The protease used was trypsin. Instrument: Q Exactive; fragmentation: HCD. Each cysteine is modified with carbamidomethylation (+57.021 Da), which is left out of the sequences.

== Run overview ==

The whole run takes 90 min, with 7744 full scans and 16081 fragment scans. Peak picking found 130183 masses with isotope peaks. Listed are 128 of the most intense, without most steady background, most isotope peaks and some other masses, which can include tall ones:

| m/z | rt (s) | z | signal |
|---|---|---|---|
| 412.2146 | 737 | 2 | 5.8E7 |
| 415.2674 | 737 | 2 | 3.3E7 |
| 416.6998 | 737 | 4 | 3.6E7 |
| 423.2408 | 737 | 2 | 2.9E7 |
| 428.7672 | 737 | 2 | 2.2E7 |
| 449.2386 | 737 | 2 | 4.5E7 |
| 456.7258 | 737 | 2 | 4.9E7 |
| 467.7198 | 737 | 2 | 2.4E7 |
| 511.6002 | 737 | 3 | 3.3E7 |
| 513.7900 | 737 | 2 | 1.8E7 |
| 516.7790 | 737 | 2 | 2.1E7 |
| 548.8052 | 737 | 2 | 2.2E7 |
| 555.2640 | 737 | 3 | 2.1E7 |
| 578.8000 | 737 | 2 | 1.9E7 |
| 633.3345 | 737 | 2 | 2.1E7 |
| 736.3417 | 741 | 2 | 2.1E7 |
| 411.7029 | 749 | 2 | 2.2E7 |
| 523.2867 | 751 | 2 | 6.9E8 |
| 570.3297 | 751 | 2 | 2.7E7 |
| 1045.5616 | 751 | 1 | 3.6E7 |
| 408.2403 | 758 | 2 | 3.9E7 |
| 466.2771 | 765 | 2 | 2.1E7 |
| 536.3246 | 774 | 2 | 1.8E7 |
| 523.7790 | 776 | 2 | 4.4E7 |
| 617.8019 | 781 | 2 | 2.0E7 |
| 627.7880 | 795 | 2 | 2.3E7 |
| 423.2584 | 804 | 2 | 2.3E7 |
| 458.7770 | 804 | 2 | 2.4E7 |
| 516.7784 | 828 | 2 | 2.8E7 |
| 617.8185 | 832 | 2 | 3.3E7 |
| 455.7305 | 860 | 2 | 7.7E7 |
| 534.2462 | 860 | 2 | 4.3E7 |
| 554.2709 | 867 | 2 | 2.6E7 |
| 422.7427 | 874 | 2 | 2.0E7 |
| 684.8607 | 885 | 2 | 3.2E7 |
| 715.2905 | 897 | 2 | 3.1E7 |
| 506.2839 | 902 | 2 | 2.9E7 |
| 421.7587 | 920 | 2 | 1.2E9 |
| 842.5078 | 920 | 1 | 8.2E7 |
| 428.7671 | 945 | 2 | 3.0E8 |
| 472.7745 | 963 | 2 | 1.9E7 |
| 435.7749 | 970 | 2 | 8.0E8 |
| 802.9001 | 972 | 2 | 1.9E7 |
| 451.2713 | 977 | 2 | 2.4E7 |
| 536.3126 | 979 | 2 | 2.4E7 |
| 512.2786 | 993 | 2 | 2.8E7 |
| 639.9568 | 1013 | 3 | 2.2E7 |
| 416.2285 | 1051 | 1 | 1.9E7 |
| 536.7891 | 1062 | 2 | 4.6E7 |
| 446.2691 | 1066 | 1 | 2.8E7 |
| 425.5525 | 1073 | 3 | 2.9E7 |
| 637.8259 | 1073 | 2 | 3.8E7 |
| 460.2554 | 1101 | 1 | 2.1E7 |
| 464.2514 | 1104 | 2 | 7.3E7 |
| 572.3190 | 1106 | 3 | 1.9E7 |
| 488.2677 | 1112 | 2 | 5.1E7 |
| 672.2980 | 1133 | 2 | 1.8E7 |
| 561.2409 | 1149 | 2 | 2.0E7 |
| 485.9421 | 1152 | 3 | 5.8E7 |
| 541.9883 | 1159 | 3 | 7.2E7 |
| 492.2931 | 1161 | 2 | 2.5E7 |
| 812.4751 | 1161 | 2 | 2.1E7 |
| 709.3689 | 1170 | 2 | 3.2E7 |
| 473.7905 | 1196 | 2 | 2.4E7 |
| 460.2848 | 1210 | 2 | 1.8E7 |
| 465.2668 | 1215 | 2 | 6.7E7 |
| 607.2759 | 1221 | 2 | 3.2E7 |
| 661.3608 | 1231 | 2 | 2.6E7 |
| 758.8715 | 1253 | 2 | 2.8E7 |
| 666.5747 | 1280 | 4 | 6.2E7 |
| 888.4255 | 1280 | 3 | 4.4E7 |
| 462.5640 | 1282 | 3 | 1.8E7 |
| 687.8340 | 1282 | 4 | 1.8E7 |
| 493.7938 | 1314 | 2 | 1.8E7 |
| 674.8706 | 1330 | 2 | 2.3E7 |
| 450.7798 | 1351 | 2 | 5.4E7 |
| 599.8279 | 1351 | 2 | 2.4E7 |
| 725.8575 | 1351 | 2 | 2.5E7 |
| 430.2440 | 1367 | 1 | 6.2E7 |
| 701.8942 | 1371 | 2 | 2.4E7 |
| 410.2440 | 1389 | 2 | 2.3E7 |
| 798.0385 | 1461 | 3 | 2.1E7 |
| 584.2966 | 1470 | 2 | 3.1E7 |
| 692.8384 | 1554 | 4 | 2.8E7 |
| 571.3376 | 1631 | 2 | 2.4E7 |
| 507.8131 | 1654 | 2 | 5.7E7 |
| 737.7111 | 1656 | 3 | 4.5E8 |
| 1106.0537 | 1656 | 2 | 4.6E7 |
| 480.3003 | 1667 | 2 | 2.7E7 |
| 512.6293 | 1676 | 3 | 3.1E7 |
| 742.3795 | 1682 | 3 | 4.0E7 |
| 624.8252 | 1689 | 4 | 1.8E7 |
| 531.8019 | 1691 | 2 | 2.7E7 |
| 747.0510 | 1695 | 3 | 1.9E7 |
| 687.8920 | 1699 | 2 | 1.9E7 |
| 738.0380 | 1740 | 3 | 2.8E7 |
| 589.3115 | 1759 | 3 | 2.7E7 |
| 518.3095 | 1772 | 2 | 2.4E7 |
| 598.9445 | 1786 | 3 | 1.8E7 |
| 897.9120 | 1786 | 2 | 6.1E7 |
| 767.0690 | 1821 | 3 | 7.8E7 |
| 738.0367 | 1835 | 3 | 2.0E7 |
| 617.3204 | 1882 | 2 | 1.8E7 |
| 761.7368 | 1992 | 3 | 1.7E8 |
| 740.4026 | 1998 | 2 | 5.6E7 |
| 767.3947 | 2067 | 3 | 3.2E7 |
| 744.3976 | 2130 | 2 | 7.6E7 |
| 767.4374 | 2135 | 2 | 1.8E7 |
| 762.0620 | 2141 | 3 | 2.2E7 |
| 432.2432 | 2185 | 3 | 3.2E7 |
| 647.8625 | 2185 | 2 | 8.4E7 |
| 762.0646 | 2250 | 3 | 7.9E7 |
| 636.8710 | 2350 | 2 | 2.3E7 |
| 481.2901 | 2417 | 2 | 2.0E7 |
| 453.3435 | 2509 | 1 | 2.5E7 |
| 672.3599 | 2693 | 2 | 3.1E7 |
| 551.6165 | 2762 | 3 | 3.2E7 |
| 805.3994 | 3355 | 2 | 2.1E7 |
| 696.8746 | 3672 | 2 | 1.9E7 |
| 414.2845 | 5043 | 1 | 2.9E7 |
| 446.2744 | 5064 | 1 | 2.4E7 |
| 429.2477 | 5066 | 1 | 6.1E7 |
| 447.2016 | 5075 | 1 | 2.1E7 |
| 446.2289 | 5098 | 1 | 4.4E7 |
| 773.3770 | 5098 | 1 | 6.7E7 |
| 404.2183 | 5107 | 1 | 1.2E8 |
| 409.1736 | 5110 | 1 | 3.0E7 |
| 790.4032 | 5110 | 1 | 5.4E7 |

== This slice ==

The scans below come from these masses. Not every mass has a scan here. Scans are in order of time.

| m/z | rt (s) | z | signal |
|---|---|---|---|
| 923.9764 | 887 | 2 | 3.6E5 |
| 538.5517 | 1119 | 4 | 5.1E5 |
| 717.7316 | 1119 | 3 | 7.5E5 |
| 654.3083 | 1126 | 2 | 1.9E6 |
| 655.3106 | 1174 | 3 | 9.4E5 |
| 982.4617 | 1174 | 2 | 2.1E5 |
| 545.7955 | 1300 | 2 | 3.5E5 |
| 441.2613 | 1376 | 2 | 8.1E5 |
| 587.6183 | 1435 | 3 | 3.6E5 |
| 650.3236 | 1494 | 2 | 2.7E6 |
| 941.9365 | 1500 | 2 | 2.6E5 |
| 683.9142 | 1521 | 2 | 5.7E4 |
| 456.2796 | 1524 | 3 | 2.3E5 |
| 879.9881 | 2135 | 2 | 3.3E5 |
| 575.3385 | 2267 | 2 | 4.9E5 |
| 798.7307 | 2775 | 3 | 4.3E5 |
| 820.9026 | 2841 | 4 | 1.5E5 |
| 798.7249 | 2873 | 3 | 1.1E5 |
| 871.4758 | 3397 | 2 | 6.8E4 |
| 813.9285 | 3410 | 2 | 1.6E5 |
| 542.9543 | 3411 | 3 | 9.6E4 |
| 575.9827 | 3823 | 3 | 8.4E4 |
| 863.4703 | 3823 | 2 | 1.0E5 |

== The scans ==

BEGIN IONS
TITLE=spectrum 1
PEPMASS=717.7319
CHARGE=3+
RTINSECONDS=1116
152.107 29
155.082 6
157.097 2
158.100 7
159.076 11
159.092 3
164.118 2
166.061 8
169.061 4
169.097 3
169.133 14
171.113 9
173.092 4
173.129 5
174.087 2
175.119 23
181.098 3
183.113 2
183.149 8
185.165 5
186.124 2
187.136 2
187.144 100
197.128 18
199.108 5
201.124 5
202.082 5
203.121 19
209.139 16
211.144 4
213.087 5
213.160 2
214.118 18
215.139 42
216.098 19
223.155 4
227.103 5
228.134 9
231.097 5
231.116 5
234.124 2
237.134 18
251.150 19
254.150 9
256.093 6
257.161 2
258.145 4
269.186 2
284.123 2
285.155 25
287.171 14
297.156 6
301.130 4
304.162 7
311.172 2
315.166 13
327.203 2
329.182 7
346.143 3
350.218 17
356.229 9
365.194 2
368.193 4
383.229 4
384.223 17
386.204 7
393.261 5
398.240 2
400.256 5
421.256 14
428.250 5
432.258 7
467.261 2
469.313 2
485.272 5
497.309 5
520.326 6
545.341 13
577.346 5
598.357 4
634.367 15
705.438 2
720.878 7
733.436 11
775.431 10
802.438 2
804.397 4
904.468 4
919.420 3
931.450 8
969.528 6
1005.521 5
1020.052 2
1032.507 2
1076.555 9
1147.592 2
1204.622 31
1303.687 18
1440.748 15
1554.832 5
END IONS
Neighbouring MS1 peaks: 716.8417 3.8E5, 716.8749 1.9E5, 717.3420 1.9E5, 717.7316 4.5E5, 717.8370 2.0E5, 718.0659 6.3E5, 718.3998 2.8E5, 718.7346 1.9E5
Best hit: LTGGVAVIHVGAATETELKER
Confidence: 99%
Other possibilities: -
Peak assignments: y(1) at 175.119; a(2) at 187.144; b(2)-H2O at 197.128; internal GGV at 214.118; b(2) at 215.139; internal TGG at 216.098; internal GVA at 228.134; b(3)-H2O at 254.150; internal GGVA at 285.155; y(2) at 304.162; b(4)-H2O at 311.172; internal TGGV at 315.166; internal GVAV at 327.203; b(4) at 329.182; internal VIH at 350.218; internal HVGA at 365.194; a(5) at 400.256; internal AVIH at 421.256; b(5) at 428.250; y(3) at 432.258; y(4) at 545.341; b(7) at 598.357; y(13)²⁺ at 720.878; y(6) at 775.431; y(7) at 904.468; y(8) at 1005.521; y(9) at 1076.555; y(10) at 1147.592; y(11) at 1204.622; y(12) at 1303.687; y(13) at 1440.748

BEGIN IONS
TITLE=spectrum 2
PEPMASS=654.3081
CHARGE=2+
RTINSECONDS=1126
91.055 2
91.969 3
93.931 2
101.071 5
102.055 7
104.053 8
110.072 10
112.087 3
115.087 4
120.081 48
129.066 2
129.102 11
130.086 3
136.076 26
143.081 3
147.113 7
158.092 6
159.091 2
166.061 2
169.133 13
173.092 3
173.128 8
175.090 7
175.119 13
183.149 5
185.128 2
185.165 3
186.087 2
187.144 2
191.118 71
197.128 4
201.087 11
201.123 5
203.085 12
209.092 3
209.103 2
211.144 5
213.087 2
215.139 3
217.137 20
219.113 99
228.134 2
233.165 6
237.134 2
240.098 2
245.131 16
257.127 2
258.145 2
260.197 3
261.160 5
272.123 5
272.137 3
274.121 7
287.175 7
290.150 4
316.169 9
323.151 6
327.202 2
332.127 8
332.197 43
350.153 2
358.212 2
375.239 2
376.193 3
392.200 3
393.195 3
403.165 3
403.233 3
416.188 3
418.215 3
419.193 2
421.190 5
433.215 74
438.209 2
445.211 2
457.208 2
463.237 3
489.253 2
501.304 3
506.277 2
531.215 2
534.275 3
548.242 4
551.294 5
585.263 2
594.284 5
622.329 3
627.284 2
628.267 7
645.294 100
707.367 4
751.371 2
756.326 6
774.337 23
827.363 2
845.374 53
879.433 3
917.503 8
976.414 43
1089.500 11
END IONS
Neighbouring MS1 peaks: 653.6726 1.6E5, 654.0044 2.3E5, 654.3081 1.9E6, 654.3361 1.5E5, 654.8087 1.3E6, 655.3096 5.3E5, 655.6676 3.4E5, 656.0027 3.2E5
Best hit: AFIMAEPDGSNR
Confidence: 99%
Other possibilities: -
Peak assignments: imm E at 102.055; imm M at 104.053; imm R-NH3 at 112.087; imm F at 120.081; y(1)-NH3 at 158.092; internal AE-CO at 173.092; internal MA-CO at 175.090; y(1) at 175.119; a(2) at 191.118; internal AE at 201.087; internal MA at 203.085; internal PD at 213.087; internal IM-CO at 217.137; b(2) at 219.113; internal FI-CO at 233.165; internal IM at 245.131; internal FI at 261.160; y(2)-NH3 at 272.137; internal IMA at 316.169; y(6)²⁺ at 323.151; internal MAE at 332.127; b(3) at 332.197; y(3) at 376.193; internal FIM at 392.200; y(4)-NH3 at 416.188; y(4) at 433.215; internal IMAE at 445.211; b(4) at 463.237; a(5) at 506.277; y(5)-NH3 at 531.215; b(5) at 534.275; y(5) at 548.242; y(6)-H2O at 627.284; y(6)-NH3 at 628.267; y(6) at 645.294; y(7)-H2O at 756.326; y(7) at 774.337; y(8)-H2O at 827.363; y(8) at 845.374; y(9) at 976.414; y(10) at 1089.500

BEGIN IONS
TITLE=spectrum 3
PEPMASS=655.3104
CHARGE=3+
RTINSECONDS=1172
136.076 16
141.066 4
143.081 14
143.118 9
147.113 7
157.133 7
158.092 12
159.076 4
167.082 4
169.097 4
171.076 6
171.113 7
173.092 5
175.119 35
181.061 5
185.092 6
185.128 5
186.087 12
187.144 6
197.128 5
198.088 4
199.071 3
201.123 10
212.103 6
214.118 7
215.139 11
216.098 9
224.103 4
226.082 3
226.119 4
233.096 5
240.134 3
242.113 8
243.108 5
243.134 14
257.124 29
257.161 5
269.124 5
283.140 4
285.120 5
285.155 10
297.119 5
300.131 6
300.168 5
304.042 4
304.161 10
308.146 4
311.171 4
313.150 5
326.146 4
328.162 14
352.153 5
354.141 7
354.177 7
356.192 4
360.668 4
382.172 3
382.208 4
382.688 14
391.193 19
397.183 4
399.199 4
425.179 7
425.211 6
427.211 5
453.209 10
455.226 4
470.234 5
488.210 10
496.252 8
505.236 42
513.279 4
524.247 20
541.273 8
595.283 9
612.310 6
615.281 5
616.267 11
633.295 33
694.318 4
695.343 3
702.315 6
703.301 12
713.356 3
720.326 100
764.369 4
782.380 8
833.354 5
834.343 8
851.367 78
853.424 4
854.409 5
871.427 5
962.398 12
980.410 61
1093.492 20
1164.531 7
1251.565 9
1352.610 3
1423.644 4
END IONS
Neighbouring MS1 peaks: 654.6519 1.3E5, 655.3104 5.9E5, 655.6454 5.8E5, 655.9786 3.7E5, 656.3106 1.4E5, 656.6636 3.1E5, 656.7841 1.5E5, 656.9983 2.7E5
Best hit: AANAGGVATSALEMSQNSER
Confidence: 99%
Other possibilities: -
Peak assignments: internal SA-H2O at 141.066; b(2) at 143.081; internal VA-CO at 143.118; internal AL-CO at 157.133; y(1)-NH3 at 158.092; internal SA at 159.076; internal VA at 171.113; internal AT at 173.092; y(1) at 175.119; internal AL at 185.128; internal AN at 186.087; internal SQ-H2O at 198.088; internal GGV at 214.118; internal LE-CO at 215.139; internal SQ at 216.098; internal QN at 243.108; internal LE at 243.134; b(3) at 257.124; internal AGGV at 285.155; internal NAGG at 300.131; a(4) at 300.168; y(2) at 304.161; y(5)-H2O²⁺ at 308.146; b(4) at 328.162; y(6)-NH3²⁺ at 352.153; y(6)²⁺ at 360.668; y(3) at 391.193; b(6)-NH3 at 425.179; y(4)-NH3 at 488.210; y(4) at 505.236; a(7) at 513.279; b(7)-NH3 at 524.247; b(7) at 541.273; b(8)-NH3 at 595.283; b(8) at 612.310; y(5)-H2O at 615.281; y(5)-NH3 at 616.267; y(5) at 633.295; b(9)-H2O at 695.343; y(6)-H2O at 702.315; y(6)-NH3 at 703.301; b(9) at 713.356; y(6) at 720.326; b(10)-H2O at 782.380; y(7)-H2O at 833.354; y(7)-NH3 at 834.343; y(7) at 851.367; b(11)-H2O at 853.424; y(17)²⁺ at 854.409; b(11) at 871.427; y(8)-H2O at 962.398; y(8) at 980.410; y(9) at 1093.492; y(10) at 1164.531; y(11) at 1251.565; y(12) at 1352.610; y(13) at 1423.644

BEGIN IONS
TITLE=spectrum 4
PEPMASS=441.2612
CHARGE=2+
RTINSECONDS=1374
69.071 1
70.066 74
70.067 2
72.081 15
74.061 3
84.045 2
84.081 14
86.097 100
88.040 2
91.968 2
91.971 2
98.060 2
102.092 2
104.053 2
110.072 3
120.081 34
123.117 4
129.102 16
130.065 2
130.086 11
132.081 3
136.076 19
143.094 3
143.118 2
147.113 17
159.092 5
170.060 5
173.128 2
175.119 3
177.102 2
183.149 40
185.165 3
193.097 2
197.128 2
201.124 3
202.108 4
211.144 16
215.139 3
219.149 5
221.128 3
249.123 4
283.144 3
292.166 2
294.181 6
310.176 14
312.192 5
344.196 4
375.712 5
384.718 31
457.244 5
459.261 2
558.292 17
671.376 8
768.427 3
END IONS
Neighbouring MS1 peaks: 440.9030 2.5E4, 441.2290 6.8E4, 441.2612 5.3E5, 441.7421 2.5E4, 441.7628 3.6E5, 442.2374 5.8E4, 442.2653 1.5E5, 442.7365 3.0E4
Best hit: LPITFYK
Confidence: 99%
Other possibilities: -
Peak assignments: imm P at 70.066; imm T at 74.061; imm K-NH3 at 84.081; imm L/I at 86.097; imm F at 120.081; y(1)-H2O at 129.102; y(1)-NH3 at 130.086; imm Y at 136.076; y(1) at 147.113; a(2) at 183.149; internal IT-H2O at 197.128; b(2) at 211.144; internal IT at 215.139; internal TF-CO at 221.128; internal TF at 249.123; y(2)-H2O at 292.166; internal PIT-H2O at 294.181; y(2) at 310.176; internal PIT at 312.192; y(6)-H2O²⁺ at 375.712; y(6)²⁺ at 384.718; y(3) at 457.244; internal PITF at 459.261; y(4) at 558.292; y(5) at 671.376; y(6) at 768.427

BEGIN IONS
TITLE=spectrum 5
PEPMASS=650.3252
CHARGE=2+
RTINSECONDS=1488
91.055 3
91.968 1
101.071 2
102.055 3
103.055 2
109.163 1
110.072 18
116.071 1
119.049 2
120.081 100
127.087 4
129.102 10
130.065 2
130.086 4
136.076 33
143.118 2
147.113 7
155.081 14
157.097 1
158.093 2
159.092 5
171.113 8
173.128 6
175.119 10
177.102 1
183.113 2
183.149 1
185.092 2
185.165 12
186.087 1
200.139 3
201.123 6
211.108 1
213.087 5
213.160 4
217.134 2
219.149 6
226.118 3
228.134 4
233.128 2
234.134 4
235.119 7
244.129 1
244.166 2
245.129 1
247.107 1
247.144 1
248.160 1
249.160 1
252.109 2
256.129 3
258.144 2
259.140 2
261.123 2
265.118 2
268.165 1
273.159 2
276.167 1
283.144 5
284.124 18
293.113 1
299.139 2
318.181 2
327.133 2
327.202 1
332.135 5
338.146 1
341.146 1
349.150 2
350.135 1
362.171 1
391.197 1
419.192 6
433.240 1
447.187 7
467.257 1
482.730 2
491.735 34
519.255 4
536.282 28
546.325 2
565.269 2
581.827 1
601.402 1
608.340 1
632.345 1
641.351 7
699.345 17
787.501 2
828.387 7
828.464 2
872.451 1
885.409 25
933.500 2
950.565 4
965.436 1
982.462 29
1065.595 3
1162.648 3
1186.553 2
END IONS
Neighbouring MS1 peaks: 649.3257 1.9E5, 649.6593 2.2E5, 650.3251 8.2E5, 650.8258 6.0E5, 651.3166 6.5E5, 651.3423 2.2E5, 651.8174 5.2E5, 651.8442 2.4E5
Best hit: LGFPGEYPYTR
Confidence: 99%
Other possibilities: -
Peak assignments: imm E at 102.055; imm F at 120.081; internal PG-CO at 127.087; imm Y at 136.076; a(2) at 143.118; internal PG at 155.081; y(1)-NH3 at 158.093; b(2) at 171.113; y(1) at 175.119; internal FP-CO at 217.134; internal YP-CO at 233.128; internal FP at 245.129; internal YT-H2O at 247.107; y(2)-NH3 at 259.140; internal YP at 261.123; internal YT at 265.118; y(2) at 276.167; internal PGE at 284.124; internal EY at 293.113; b(3) at 318.181; internal GEY at 350.135; internal PYT at 362.171; internal PGEY at 447.187; y(8)-H2O²⁺ at 482.730; y(8)²⁺ at 491.735; y(4)-NH3 at 519.255; y(4) at 536.282; y(9)²⁺ at 565.269; y(5) at 699.345; y(6) at 828.387; y(7) at 885.409; y(8)-NH3 at 965.436; y(8) at 982.462; y(10) at 1186.553

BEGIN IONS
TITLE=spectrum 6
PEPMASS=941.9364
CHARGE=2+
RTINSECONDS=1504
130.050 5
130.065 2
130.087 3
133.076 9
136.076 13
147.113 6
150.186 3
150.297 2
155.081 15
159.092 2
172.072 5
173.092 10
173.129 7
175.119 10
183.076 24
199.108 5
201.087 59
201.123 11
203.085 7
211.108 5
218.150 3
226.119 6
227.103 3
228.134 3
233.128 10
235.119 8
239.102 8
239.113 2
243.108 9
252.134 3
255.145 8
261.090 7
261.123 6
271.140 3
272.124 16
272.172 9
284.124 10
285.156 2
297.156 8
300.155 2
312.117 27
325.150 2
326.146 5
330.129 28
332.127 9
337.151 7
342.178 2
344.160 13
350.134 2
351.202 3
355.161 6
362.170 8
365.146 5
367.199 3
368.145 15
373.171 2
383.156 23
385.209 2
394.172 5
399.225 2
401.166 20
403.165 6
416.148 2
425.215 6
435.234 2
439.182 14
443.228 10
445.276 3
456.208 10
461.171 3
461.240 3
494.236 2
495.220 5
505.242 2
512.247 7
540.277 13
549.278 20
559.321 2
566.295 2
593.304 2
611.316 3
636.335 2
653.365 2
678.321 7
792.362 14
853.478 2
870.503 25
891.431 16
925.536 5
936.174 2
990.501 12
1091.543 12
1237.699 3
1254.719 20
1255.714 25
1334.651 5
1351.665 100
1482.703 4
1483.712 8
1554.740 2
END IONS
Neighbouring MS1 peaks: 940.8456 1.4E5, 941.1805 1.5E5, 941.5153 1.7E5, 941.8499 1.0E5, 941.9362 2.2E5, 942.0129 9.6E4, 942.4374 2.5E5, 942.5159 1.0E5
Best hit: EAEAMPYTVVNEGGYPR
Confidence: 99%
Other possibilities: -
Peak assignments: imm Y at 136.076; a(2) at 173.092; internal TV-CO at 173.129; y(1) at 175.119; b(2)-H2O at 183.076; b(2) at 201.087; internal TV at 201.123; internal AM at 203.085; internal PY-CO at 233.128; y(2)-NH3 at 255.145; internal PY at 261.123; internal AEA at 272.124; y(2) at 272.172; b(3)-H2O at 312.117; b(3) at 330.129; internal EAM at 332.127; internal PYT-H2O at 344.160; internal PYT at 362.170; a(4) at 373.171; b(4)-H2O at 383.156; b(4) at 401.166; internal AEAM at 403.165; y(3) at 435.234; internal PYTV at 461.240; y(5) at 549.278; y(6) at 678.321; y(7) at 792.362; y(8) at 891.431; y(9) at 990.501; y(10) at 1091.543; y(12) at 1351.665; y(13) at 1482.703

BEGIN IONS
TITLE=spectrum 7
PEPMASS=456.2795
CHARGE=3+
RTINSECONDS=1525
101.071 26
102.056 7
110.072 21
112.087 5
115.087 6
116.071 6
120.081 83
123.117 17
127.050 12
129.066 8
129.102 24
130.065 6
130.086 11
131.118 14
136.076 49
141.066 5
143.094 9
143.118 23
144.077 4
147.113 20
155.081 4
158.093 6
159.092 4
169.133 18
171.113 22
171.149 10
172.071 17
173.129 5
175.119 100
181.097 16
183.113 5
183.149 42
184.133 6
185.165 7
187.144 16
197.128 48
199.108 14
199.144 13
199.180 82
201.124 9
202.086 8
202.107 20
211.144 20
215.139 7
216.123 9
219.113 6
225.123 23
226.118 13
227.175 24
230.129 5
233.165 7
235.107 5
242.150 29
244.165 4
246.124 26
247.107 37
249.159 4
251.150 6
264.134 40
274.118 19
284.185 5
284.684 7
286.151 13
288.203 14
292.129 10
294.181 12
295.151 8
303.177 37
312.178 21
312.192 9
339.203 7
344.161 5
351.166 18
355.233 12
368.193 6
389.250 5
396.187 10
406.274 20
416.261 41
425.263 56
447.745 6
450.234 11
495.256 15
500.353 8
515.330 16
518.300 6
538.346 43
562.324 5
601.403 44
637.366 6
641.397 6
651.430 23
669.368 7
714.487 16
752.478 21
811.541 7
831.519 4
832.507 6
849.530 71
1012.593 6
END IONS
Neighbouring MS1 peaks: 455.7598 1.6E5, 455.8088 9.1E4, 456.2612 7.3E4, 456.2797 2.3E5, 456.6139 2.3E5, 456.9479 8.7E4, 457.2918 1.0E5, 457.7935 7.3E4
Best hit: ILQYPTIILHR
Confidence: 99%
Other possibilities: -
Peak assignments: imm Q at 101.071; imm H at 110.072; imm R-NH3 at 112.087; imm Y at 136.076; y(1)-NH3 at 158.093; y(1) at 175.119; a(2) at 199.180; b(2) at 227.175; internal PTI-H2O at 294.181; y(2)-NH3 at 295.151; y(2) at 312.178; internal PTI at 312.192; b(3) at 355.233; y(7)-H2O²⁺ at 416.261; y(3) at 425.263; b(4) at 518.300; y(4) at 538.346; y(5) at 651.430; y(6) at 752.478; y(7)-H2O at 831.519; y(7)-NH3 at 832.507; y(7) at 849.530; y(8) at 1012.593

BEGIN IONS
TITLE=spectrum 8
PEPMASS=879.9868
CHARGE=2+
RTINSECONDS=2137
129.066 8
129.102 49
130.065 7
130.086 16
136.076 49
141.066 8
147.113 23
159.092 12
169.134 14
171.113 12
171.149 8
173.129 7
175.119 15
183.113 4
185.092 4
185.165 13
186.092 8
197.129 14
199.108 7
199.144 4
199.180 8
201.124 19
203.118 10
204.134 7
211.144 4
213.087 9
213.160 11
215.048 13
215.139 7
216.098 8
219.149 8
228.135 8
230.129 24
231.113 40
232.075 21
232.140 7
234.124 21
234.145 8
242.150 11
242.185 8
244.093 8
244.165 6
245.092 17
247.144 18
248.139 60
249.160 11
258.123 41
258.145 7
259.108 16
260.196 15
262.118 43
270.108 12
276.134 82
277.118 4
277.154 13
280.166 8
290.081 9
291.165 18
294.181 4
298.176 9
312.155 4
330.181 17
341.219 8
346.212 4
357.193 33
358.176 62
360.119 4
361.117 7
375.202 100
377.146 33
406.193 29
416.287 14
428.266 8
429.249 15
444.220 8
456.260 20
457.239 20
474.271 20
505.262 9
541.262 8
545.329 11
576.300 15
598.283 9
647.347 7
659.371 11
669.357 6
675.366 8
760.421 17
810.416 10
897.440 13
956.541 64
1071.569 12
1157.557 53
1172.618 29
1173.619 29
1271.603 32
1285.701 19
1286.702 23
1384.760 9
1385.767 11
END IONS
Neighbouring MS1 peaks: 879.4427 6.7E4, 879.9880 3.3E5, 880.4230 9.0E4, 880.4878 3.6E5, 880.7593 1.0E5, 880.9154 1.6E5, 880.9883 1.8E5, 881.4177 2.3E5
Best hit: QFVVITDPVTNEGVLK
Confidence: 99%
Other possibilities: -
Peak assignments: y(1)-H2O at 129.102; y(1)-NH3 at 130.086; y(1) at 147.113; y(2)-H2O at 242.185; a(2) at 248.139; b(2)-H2O at 258.123; b(2)-NH3 at 259.108; y(2) at 260.196; b(2) at 276.134; internal PVT-H2O at 280.166; internal PVT at 298.176; internal DPV at 312.155; internal FVV at 346.212; b(3)-H2O at 357.193; b(3)-NH3 at 358.176; b(3) at 375.202; y(4) at 416.287; b(4)-H2O at 456.260; b(4)-NH3 at 457.239; b(4) at 474.271; internal PVTNE at 541.262; y(5) at 545.329; internal PVTNEG at 598.283; y(6) at 659.371; y(7) at 760.421; y(9) at 956.541; y(10) at 1071.569; y(11) at 1172.618; y(11) 13C at 1173.619; y(12) at 1285.701; y(12) 13C at 1286.702; y(13) at 1384.760; y(13) 13C at 1385.767

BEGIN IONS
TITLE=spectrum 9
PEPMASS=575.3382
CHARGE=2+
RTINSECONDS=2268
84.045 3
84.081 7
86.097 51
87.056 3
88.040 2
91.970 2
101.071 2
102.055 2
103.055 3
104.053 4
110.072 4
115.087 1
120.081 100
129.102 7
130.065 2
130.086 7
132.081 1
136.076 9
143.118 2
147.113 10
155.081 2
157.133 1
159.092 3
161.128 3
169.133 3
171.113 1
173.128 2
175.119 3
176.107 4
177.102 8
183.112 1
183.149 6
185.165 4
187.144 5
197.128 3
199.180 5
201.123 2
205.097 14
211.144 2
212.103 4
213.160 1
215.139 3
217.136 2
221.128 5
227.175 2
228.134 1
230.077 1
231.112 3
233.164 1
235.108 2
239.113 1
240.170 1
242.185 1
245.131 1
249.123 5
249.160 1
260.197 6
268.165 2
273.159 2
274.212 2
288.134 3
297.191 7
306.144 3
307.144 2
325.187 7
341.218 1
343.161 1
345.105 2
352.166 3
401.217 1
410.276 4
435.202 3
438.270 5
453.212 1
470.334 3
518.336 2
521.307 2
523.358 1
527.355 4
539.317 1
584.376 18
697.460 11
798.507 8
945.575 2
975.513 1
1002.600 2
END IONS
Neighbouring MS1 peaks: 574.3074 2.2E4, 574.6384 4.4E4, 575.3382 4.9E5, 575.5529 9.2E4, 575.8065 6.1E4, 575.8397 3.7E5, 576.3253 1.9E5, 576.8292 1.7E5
Best hit: FGFTLGGPIIK
Confidence: 99%
Other possibilities: -
Peak assignments: imm K-NH3 at 84.081; imm L/I at 86.097; imm F at 120.081; y(1)-H2O at 129.102; y(1)-NH3 at 130.086; internal LG-CO at 143.118; y(1) at 147.113; internal GP at 155.081; internal LG at 171.113; a(2) at 177.102; internal PI-CO at 183.149; internal TL-CO at 187.144; internal TL-H2O at 197.128; internal II-CO at 199.180; b(2) at 205.097; internal PI at 211.144; internal GGP at 212.103; internal TL at 215.139; internal FT-CO at 221.128; internal II at 227.175; internal LGG at 228.134; internal FT-H2O at 231.112; y(2)-H2O at 242.185; internal FT at 249.123; y(2) at 260.197; internal GPI at 268.165; internal GFT-H2O at 288.134; internal GFT at 306.144; internal LGGP at 325.187; b(3) at 352.166; b(4)-H2O at 435.202; b(4) at 453.212; y(4) at 470.334; y(5) at 527.355; y(6) at 584.376; y(7) at 697.460; y(8) at 798.507; y(9) at 945.575; y(10) at 1002.600

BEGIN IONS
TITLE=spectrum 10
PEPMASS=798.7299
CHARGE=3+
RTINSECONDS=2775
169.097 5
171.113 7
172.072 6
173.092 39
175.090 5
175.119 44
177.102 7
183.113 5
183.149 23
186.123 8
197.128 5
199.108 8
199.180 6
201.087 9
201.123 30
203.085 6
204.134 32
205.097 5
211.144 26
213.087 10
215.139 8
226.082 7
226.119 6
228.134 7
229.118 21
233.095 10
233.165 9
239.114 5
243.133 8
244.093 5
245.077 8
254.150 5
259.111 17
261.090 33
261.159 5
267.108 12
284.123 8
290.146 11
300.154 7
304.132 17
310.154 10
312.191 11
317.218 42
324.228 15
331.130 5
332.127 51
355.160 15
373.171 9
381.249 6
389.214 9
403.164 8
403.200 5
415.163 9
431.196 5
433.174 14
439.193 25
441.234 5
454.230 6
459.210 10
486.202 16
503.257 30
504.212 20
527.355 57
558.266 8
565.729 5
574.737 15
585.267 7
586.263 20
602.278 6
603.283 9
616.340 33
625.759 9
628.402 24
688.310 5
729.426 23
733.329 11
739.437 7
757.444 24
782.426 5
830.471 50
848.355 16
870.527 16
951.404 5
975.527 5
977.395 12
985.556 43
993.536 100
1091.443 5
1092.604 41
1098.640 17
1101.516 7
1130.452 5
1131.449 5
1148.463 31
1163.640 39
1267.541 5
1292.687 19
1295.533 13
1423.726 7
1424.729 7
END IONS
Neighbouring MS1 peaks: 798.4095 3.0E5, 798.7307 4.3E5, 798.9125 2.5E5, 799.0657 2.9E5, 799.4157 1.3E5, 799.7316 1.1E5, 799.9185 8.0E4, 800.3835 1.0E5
Best hit: ATHEFFDENGFIDIETPILGK via the M+1 peak
Confidence: 99%
Other possibilities: -
Peak assignments: b(2) at 173.092; y(2)-H2O at 186.123; y(2) at 204.134; b(3) at 310.154; internal TPI at 312.191; y(3) at 317.218; internal PIL at 324.228; internal PILG at 381.249; b(4) at 439.193; internal IETP at 441.234; internal DIET at 459.210; y(5) at 527.355; a(5) at 558.266; b(10)-H2O²⁺ at 565.729; b(10)²⁺ at 574.737; b(5) at 586.263; y(6) at 628.402; b(6) at 733.329; y(7)-H2O at 739.437; y(7) at 757.444; b(7) at 848.355; y(8) at 870.527; b(8) at 977.395; y(9) at 985.556; b(9) at 1091.443; y(10) at 1098.640; b(10)-H2O at 1130.452; b(10)-H2O 13C at 1131.449; b(10) at 1148.463; a(11) at 1267.541; b(11) at 1295.533

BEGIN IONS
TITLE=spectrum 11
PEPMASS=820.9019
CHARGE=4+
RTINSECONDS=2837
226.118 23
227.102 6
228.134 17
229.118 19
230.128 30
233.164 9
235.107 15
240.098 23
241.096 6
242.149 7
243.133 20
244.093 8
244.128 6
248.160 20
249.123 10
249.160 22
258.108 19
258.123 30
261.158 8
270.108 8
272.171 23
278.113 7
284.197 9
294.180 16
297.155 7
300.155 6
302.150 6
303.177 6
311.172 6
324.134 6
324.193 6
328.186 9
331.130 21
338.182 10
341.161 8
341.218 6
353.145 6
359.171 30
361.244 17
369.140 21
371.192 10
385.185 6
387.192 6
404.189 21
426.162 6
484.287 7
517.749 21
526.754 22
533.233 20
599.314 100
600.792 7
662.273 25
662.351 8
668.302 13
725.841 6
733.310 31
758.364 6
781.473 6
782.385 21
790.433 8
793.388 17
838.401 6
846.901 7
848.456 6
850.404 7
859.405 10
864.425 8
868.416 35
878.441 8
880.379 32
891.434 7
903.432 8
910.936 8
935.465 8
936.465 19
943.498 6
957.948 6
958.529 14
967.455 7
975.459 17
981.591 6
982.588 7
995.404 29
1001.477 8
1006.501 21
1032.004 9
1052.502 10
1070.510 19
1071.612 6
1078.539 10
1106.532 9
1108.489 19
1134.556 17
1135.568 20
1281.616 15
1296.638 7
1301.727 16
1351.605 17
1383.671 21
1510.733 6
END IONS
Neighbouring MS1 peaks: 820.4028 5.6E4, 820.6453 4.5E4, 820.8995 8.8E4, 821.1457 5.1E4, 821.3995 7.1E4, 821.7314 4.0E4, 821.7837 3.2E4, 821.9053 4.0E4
Best hit: VRIDDPGDTTFLEQELVDKLDFAEENDR via the M+1 peak
Confidence: 99%
Other possibilities: -
Peak assignments: internal DPG at 270.108; internal LVD at 328.186; internal LEQ at 371.192; y(3) at 404.189; b(4) at 484.287; b(10)-H2O²⁺ at 526.754; y(4) at 533.233; b(5) at 599.314; y(5) at 662.273; y(12)²⁺ at 725.841; y(6) at 733.310; y(13)²⁺ at 782.385; y(14)²⁺ at 846.901; b(8)-H2O at 850.404; b(8) at 868.416; y(7) at 880.379; y(15)²⁺ at 910.936; y(16)²⁺ at 975.459; y(8) at 995.404; y(17)²⁺ at 1032.004; b(10)-H2O at 1052.502; b(10) at 1070.510; y(9) at 1108.489; y(11) at 1351.605

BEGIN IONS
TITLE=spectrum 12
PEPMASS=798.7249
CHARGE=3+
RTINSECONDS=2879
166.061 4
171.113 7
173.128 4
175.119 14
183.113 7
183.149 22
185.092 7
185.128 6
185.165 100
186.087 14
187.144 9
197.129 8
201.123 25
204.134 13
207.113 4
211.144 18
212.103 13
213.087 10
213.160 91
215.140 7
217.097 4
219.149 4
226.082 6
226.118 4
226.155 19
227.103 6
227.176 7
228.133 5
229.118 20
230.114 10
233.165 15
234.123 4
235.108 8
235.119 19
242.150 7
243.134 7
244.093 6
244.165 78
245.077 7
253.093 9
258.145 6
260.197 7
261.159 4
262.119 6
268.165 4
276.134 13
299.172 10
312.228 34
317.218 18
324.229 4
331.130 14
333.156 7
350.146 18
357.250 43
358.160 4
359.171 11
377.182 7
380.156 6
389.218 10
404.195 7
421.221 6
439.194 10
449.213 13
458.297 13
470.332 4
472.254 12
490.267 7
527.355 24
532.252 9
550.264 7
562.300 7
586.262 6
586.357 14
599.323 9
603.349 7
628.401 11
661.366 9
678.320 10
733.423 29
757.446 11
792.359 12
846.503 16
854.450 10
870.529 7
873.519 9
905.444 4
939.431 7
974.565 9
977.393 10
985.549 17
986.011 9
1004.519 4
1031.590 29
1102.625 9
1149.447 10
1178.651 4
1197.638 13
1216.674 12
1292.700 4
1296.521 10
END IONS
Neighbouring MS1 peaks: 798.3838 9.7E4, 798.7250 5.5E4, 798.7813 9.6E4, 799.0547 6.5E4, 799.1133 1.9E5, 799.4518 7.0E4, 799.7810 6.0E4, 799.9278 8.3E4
Best hit: ATHEFFDEN[+0.9840]GFIDIETPILGK
Confidence: 90%
Other possibilities: -
Peak assignments: y(2) at 204.134; y(3) at 317.218; b(6)-H2O²⁺ at 358.160; b(4) at 439.194; y(5) at 527.355; b(5) at 586.262; y(6) at 628.401; y(7) at 757.446; y(8) at 870.529; b(8) at 977.393; y(9) at 985.549; b(10) at 1149.447; b(11) at 1296.521

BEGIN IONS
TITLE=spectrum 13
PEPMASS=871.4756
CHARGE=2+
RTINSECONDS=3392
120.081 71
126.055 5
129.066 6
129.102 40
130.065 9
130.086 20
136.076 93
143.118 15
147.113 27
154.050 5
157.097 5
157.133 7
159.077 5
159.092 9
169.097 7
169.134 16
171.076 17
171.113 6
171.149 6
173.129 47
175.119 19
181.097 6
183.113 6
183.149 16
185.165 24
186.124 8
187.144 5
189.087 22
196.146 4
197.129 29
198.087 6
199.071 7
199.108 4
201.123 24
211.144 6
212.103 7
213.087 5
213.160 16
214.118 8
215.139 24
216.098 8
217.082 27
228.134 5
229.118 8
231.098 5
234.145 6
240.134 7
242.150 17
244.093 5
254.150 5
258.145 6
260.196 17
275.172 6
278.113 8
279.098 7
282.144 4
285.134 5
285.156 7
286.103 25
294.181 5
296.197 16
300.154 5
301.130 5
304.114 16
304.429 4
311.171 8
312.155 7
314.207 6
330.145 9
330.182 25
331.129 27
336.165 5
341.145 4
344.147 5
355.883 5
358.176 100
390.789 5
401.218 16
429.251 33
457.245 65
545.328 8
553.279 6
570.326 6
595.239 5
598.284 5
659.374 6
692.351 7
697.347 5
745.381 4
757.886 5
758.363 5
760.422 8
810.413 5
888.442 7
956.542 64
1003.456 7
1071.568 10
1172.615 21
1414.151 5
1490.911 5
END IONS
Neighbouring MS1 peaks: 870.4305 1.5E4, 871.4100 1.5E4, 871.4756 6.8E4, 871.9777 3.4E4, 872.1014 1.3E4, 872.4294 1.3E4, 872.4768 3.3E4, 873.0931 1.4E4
Relative to scan 8, the neutral mass is about 17.02 Da lighter. Recurring here: scan 8's y(1), y(2), y(5), y(6), y(7), y(9), y(10) and y(11). Moved by the same mass: scan 8's b(3) to 358.176, b(4) to 457.245.
Best hit: [-17.0265]-QFVVITDPVTNEGVLK
Confidence: 99%
Other possibilities: -
Peak assignments: imm F at 120.081; y(1)-H2O at 129.102; y(1)-NH3 at 130.086; y(1) at 147.113; y(2) at 260.196; internal VIT-H2O at 296.197; internal DPV at 312.155; internal VIT at 314.207; a(3) at 330.182; b(3)-NH3 at 341.145; b(3) at 358.176; a(4) at 429.251; b(4) at 457.245; y(5) at 545.328; b(5) at 570.326; internal PVTNEG at 598.284; y(6) at 659.374; y(7) at 760.422; y(9) at 956.542; y(10) at 1071.568; y(11) at 1172.615

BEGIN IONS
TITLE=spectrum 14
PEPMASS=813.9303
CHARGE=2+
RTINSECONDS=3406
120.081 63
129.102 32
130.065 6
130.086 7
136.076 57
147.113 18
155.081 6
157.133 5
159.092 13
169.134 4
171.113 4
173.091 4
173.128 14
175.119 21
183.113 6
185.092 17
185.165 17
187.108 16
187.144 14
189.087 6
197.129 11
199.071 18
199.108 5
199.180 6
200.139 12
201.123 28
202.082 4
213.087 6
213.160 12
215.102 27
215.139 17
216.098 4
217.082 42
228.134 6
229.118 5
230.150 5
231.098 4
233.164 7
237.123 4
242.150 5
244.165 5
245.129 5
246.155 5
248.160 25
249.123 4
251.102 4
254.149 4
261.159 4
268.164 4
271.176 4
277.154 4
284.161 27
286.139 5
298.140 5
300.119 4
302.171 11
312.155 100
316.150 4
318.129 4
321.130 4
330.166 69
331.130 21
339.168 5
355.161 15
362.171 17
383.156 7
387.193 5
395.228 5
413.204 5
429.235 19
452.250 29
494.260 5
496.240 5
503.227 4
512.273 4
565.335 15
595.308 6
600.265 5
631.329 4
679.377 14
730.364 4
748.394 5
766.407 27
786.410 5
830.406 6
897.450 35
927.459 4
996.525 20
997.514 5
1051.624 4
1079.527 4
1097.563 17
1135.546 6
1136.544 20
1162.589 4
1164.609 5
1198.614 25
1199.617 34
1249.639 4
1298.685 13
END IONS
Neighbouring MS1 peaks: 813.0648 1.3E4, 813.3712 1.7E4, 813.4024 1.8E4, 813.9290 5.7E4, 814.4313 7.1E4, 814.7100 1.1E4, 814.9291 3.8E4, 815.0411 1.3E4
Best hit: DTIVTTVMSNLGFTK
Confidence: 90%
Other possibilities: -
Peak assignments: imm F at 120.081; y(1)-H2O at 129.102; y(1)-NH3 at 130.086; y(1) at 147.113; internal LG at 171.113; internal VT-CO at 173.128; internal VT-H2O at 183.113; internal IV-CO at 185.165; internal TI-CO at 187.144; a(2) at 189.087; internal TI-H2O at 197.129; b(2)-H2O at 199.071; internal NL-CO at 200.139; internal VT at 201.123; internal SN at 202.082; internal IV at 213.160; internal TI at 215.139; b(2) at 217.082; internal NL at 228.134; y(2)-H2O at 230.150; y(2) at 248.160; internal FT at 249.123; a(3) at 302.171; b(3)-H2O at 312.155; b(3) at 330.166; y(3) at 395.228; b(4) at 429.235; y(4) at 452.250; b(5)-H2O at 512.273; y(5) at 565.335; b(6) at 631.329; y(6) at 679.377; y(7)-H2O at 748.394; y(7) at 766.407; y(8) at 897.450; y(9) at 996.525; y(10) at 1097.563; y(11) at 1198.614; y(11) 13C at 1199.617

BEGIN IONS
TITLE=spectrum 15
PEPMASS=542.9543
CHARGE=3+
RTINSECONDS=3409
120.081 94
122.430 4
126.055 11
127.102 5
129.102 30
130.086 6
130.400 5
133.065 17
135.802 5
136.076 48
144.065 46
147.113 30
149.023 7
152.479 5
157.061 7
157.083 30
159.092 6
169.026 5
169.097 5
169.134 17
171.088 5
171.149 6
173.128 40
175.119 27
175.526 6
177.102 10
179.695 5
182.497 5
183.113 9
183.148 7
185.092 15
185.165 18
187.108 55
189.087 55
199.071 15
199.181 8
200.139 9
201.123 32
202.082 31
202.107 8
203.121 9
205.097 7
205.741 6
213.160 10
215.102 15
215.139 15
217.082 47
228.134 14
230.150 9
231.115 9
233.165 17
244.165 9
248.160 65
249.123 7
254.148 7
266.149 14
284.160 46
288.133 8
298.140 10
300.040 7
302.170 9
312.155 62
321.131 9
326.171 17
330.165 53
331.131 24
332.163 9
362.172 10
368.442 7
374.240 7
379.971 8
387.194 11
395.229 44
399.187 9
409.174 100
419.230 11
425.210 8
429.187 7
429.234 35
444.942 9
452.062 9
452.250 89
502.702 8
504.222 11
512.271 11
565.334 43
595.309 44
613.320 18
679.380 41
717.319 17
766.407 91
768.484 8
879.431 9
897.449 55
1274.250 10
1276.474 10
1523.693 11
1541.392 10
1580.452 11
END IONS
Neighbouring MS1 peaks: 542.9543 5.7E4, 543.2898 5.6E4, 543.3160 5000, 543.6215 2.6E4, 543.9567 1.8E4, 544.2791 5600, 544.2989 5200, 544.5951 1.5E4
Same neutral mass as scan 14, at another charge and at about the same time. Shared peaks include scan 14's y(1), y(2), y(3), y(4), y(5), y(6), y(7) and y(8).
Best hit: DTIVTTVMSNLGFTK
Confidence: 99%
Other possibilities: -
Peak assignments: imm F at 120.081; y(1)-H2O at 129.102; y(1)-NH3 at 130.086; y(1) at 147.113; internal VT-CO at 173.128; internal GF-CO at 177.102; internal VT-H2O at 183.113; internal IV-CO at 185.165; a(2) at 189.087; b(2)-H2O at 199.071; internal NL-CO at 200.139; internal VT at 201.123; internal SN at 202.082; internal VM-CO at 203.121; internal GF at 205.097; internal IV at 213.160; internal TI at 215.139; b(2) at 217.082; internal NL at 228.134; y(2)-H2O at 230.150; internal VM at 231.115; y(2) at 248.160; internal FT at 249.123; a(3) at 302.170; b(3)-H2O at 312.155; b(3) at 330.165; internal TVM at 332.163; y(3) at 395.229; internal LGFT at 419.230; b(4) at 429.234; y(4) at 452.250; b(5)-H2O at 512.271; y(5) at 565.334; b(6)-H2O at 613.320; y(6) at 679.380; y(7) at 766.407; y(8)-H2O at 879.431; y(8) at 897.449

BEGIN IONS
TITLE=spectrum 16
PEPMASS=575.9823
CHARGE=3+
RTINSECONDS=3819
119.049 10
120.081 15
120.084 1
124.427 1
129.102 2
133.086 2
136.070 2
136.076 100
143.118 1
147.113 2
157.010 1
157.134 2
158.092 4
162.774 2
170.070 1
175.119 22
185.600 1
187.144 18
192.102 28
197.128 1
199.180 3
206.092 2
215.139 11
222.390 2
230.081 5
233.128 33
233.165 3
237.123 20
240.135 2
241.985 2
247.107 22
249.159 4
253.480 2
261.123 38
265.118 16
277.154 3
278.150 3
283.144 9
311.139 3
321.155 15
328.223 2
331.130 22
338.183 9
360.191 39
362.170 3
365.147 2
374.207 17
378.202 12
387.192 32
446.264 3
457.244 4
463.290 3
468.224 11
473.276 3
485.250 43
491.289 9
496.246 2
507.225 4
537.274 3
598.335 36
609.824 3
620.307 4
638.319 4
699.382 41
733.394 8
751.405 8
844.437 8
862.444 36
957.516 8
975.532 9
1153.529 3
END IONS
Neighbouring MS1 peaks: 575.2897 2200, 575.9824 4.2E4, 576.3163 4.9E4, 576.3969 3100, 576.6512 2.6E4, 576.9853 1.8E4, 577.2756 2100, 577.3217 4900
Best hit: YTLLPYLYTLFYR
Confidence: 99%
Other possibilities: -
Peak assignments: imm F at 120.081; imm Y at 136.076; y(1)-NH3 at 158.092; y(1) at 175.119; internal TL-CO at 187.144; internal TL-H2O at 197.128; internal TL at 215.139; internal PY-CO at 233.128; a(2) at 237.123; b(2)-H2O at 247.107; internal YL-CO at 249.159; internal PY at 261.123; b(2) at 265.118; internal YL at 277.154; internal FY-CO at 283.144; internal FY at 311.139; y(2)-NH3 at 321.155; internal TLL at 328.223; y(2) at 338.183; b(3)-H2O at 360.191; internal LPY at 374.207; b(3) at 378.202; a(4) at 463.290; y(3)-NH3 at 468.224; b(4)-H2O at 473.276; y(3) at 485.250; b(4) at 491.289; internal PYLY at 537.274; y(4) at 598.335; internal PYLYT at 638.319; y(5) at 699.382; b(6)-H2O at 733.394; b(6) at 751.405; y(6)-H2O at 844.437; y(6) at 862.444; y(7)-H2O at 957.516; y(7) at 975.532

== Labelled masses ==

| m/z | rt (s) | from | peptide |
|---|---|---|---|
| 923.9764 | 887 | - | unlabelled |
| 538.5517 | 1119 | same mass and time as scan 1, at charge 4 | LTGGVAVIHVGAATETELKER |
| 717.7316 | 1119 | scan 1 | LTGGVAVIHVGAATETELKER |
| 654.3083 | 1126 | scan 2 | AFIMAEPDGSNR |
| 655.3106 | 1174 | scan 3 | AANAGGVATSALEMSQNSER |
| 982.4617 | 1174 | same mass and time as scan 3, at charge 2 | AANAGGVATSALEMSQNSER |
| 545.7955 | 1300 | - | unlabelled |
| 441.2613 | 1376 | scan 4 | LPITFYK |
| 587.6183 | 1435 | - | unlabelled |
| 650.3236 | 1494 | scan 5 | LGFPGEYPYTR |
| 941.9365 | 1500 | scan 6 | EAEAMPYTVVNEGGYPR |
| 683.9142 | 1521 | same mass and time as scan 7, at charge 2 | ILQYPTIILHR |
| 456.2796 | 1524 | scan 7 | ILQYPTIILHR |
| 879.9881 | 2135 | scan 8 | QFVVITDPVTNEGVLK |
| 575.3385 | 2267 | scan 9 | FGFTLGGPIIK |
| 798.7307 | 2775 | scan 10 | ATHEFFDENGFIDIETPILGK via the M+1 peak |
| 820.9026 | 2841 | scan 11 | VRIDDPGDTTFLEQELVDKLDFAEENDR via the M+1 peak |
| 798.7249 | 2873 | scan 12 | ATHEFFDEN[+0.9840]GFIDIETPILGK |
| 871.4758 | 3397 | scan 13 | [-17.0265]-QFVVITDPVTNEGVLK |
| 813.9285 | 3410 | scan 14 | DTIVTTVMSNLGFTK |
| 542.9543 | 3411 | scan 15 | DTIVTTVMSNLGFTK |
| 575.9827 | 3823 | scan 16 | YTLLPYLYTLFYR |
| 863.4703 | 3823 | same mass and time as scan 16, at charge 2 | YTLLPYLYTLFYR |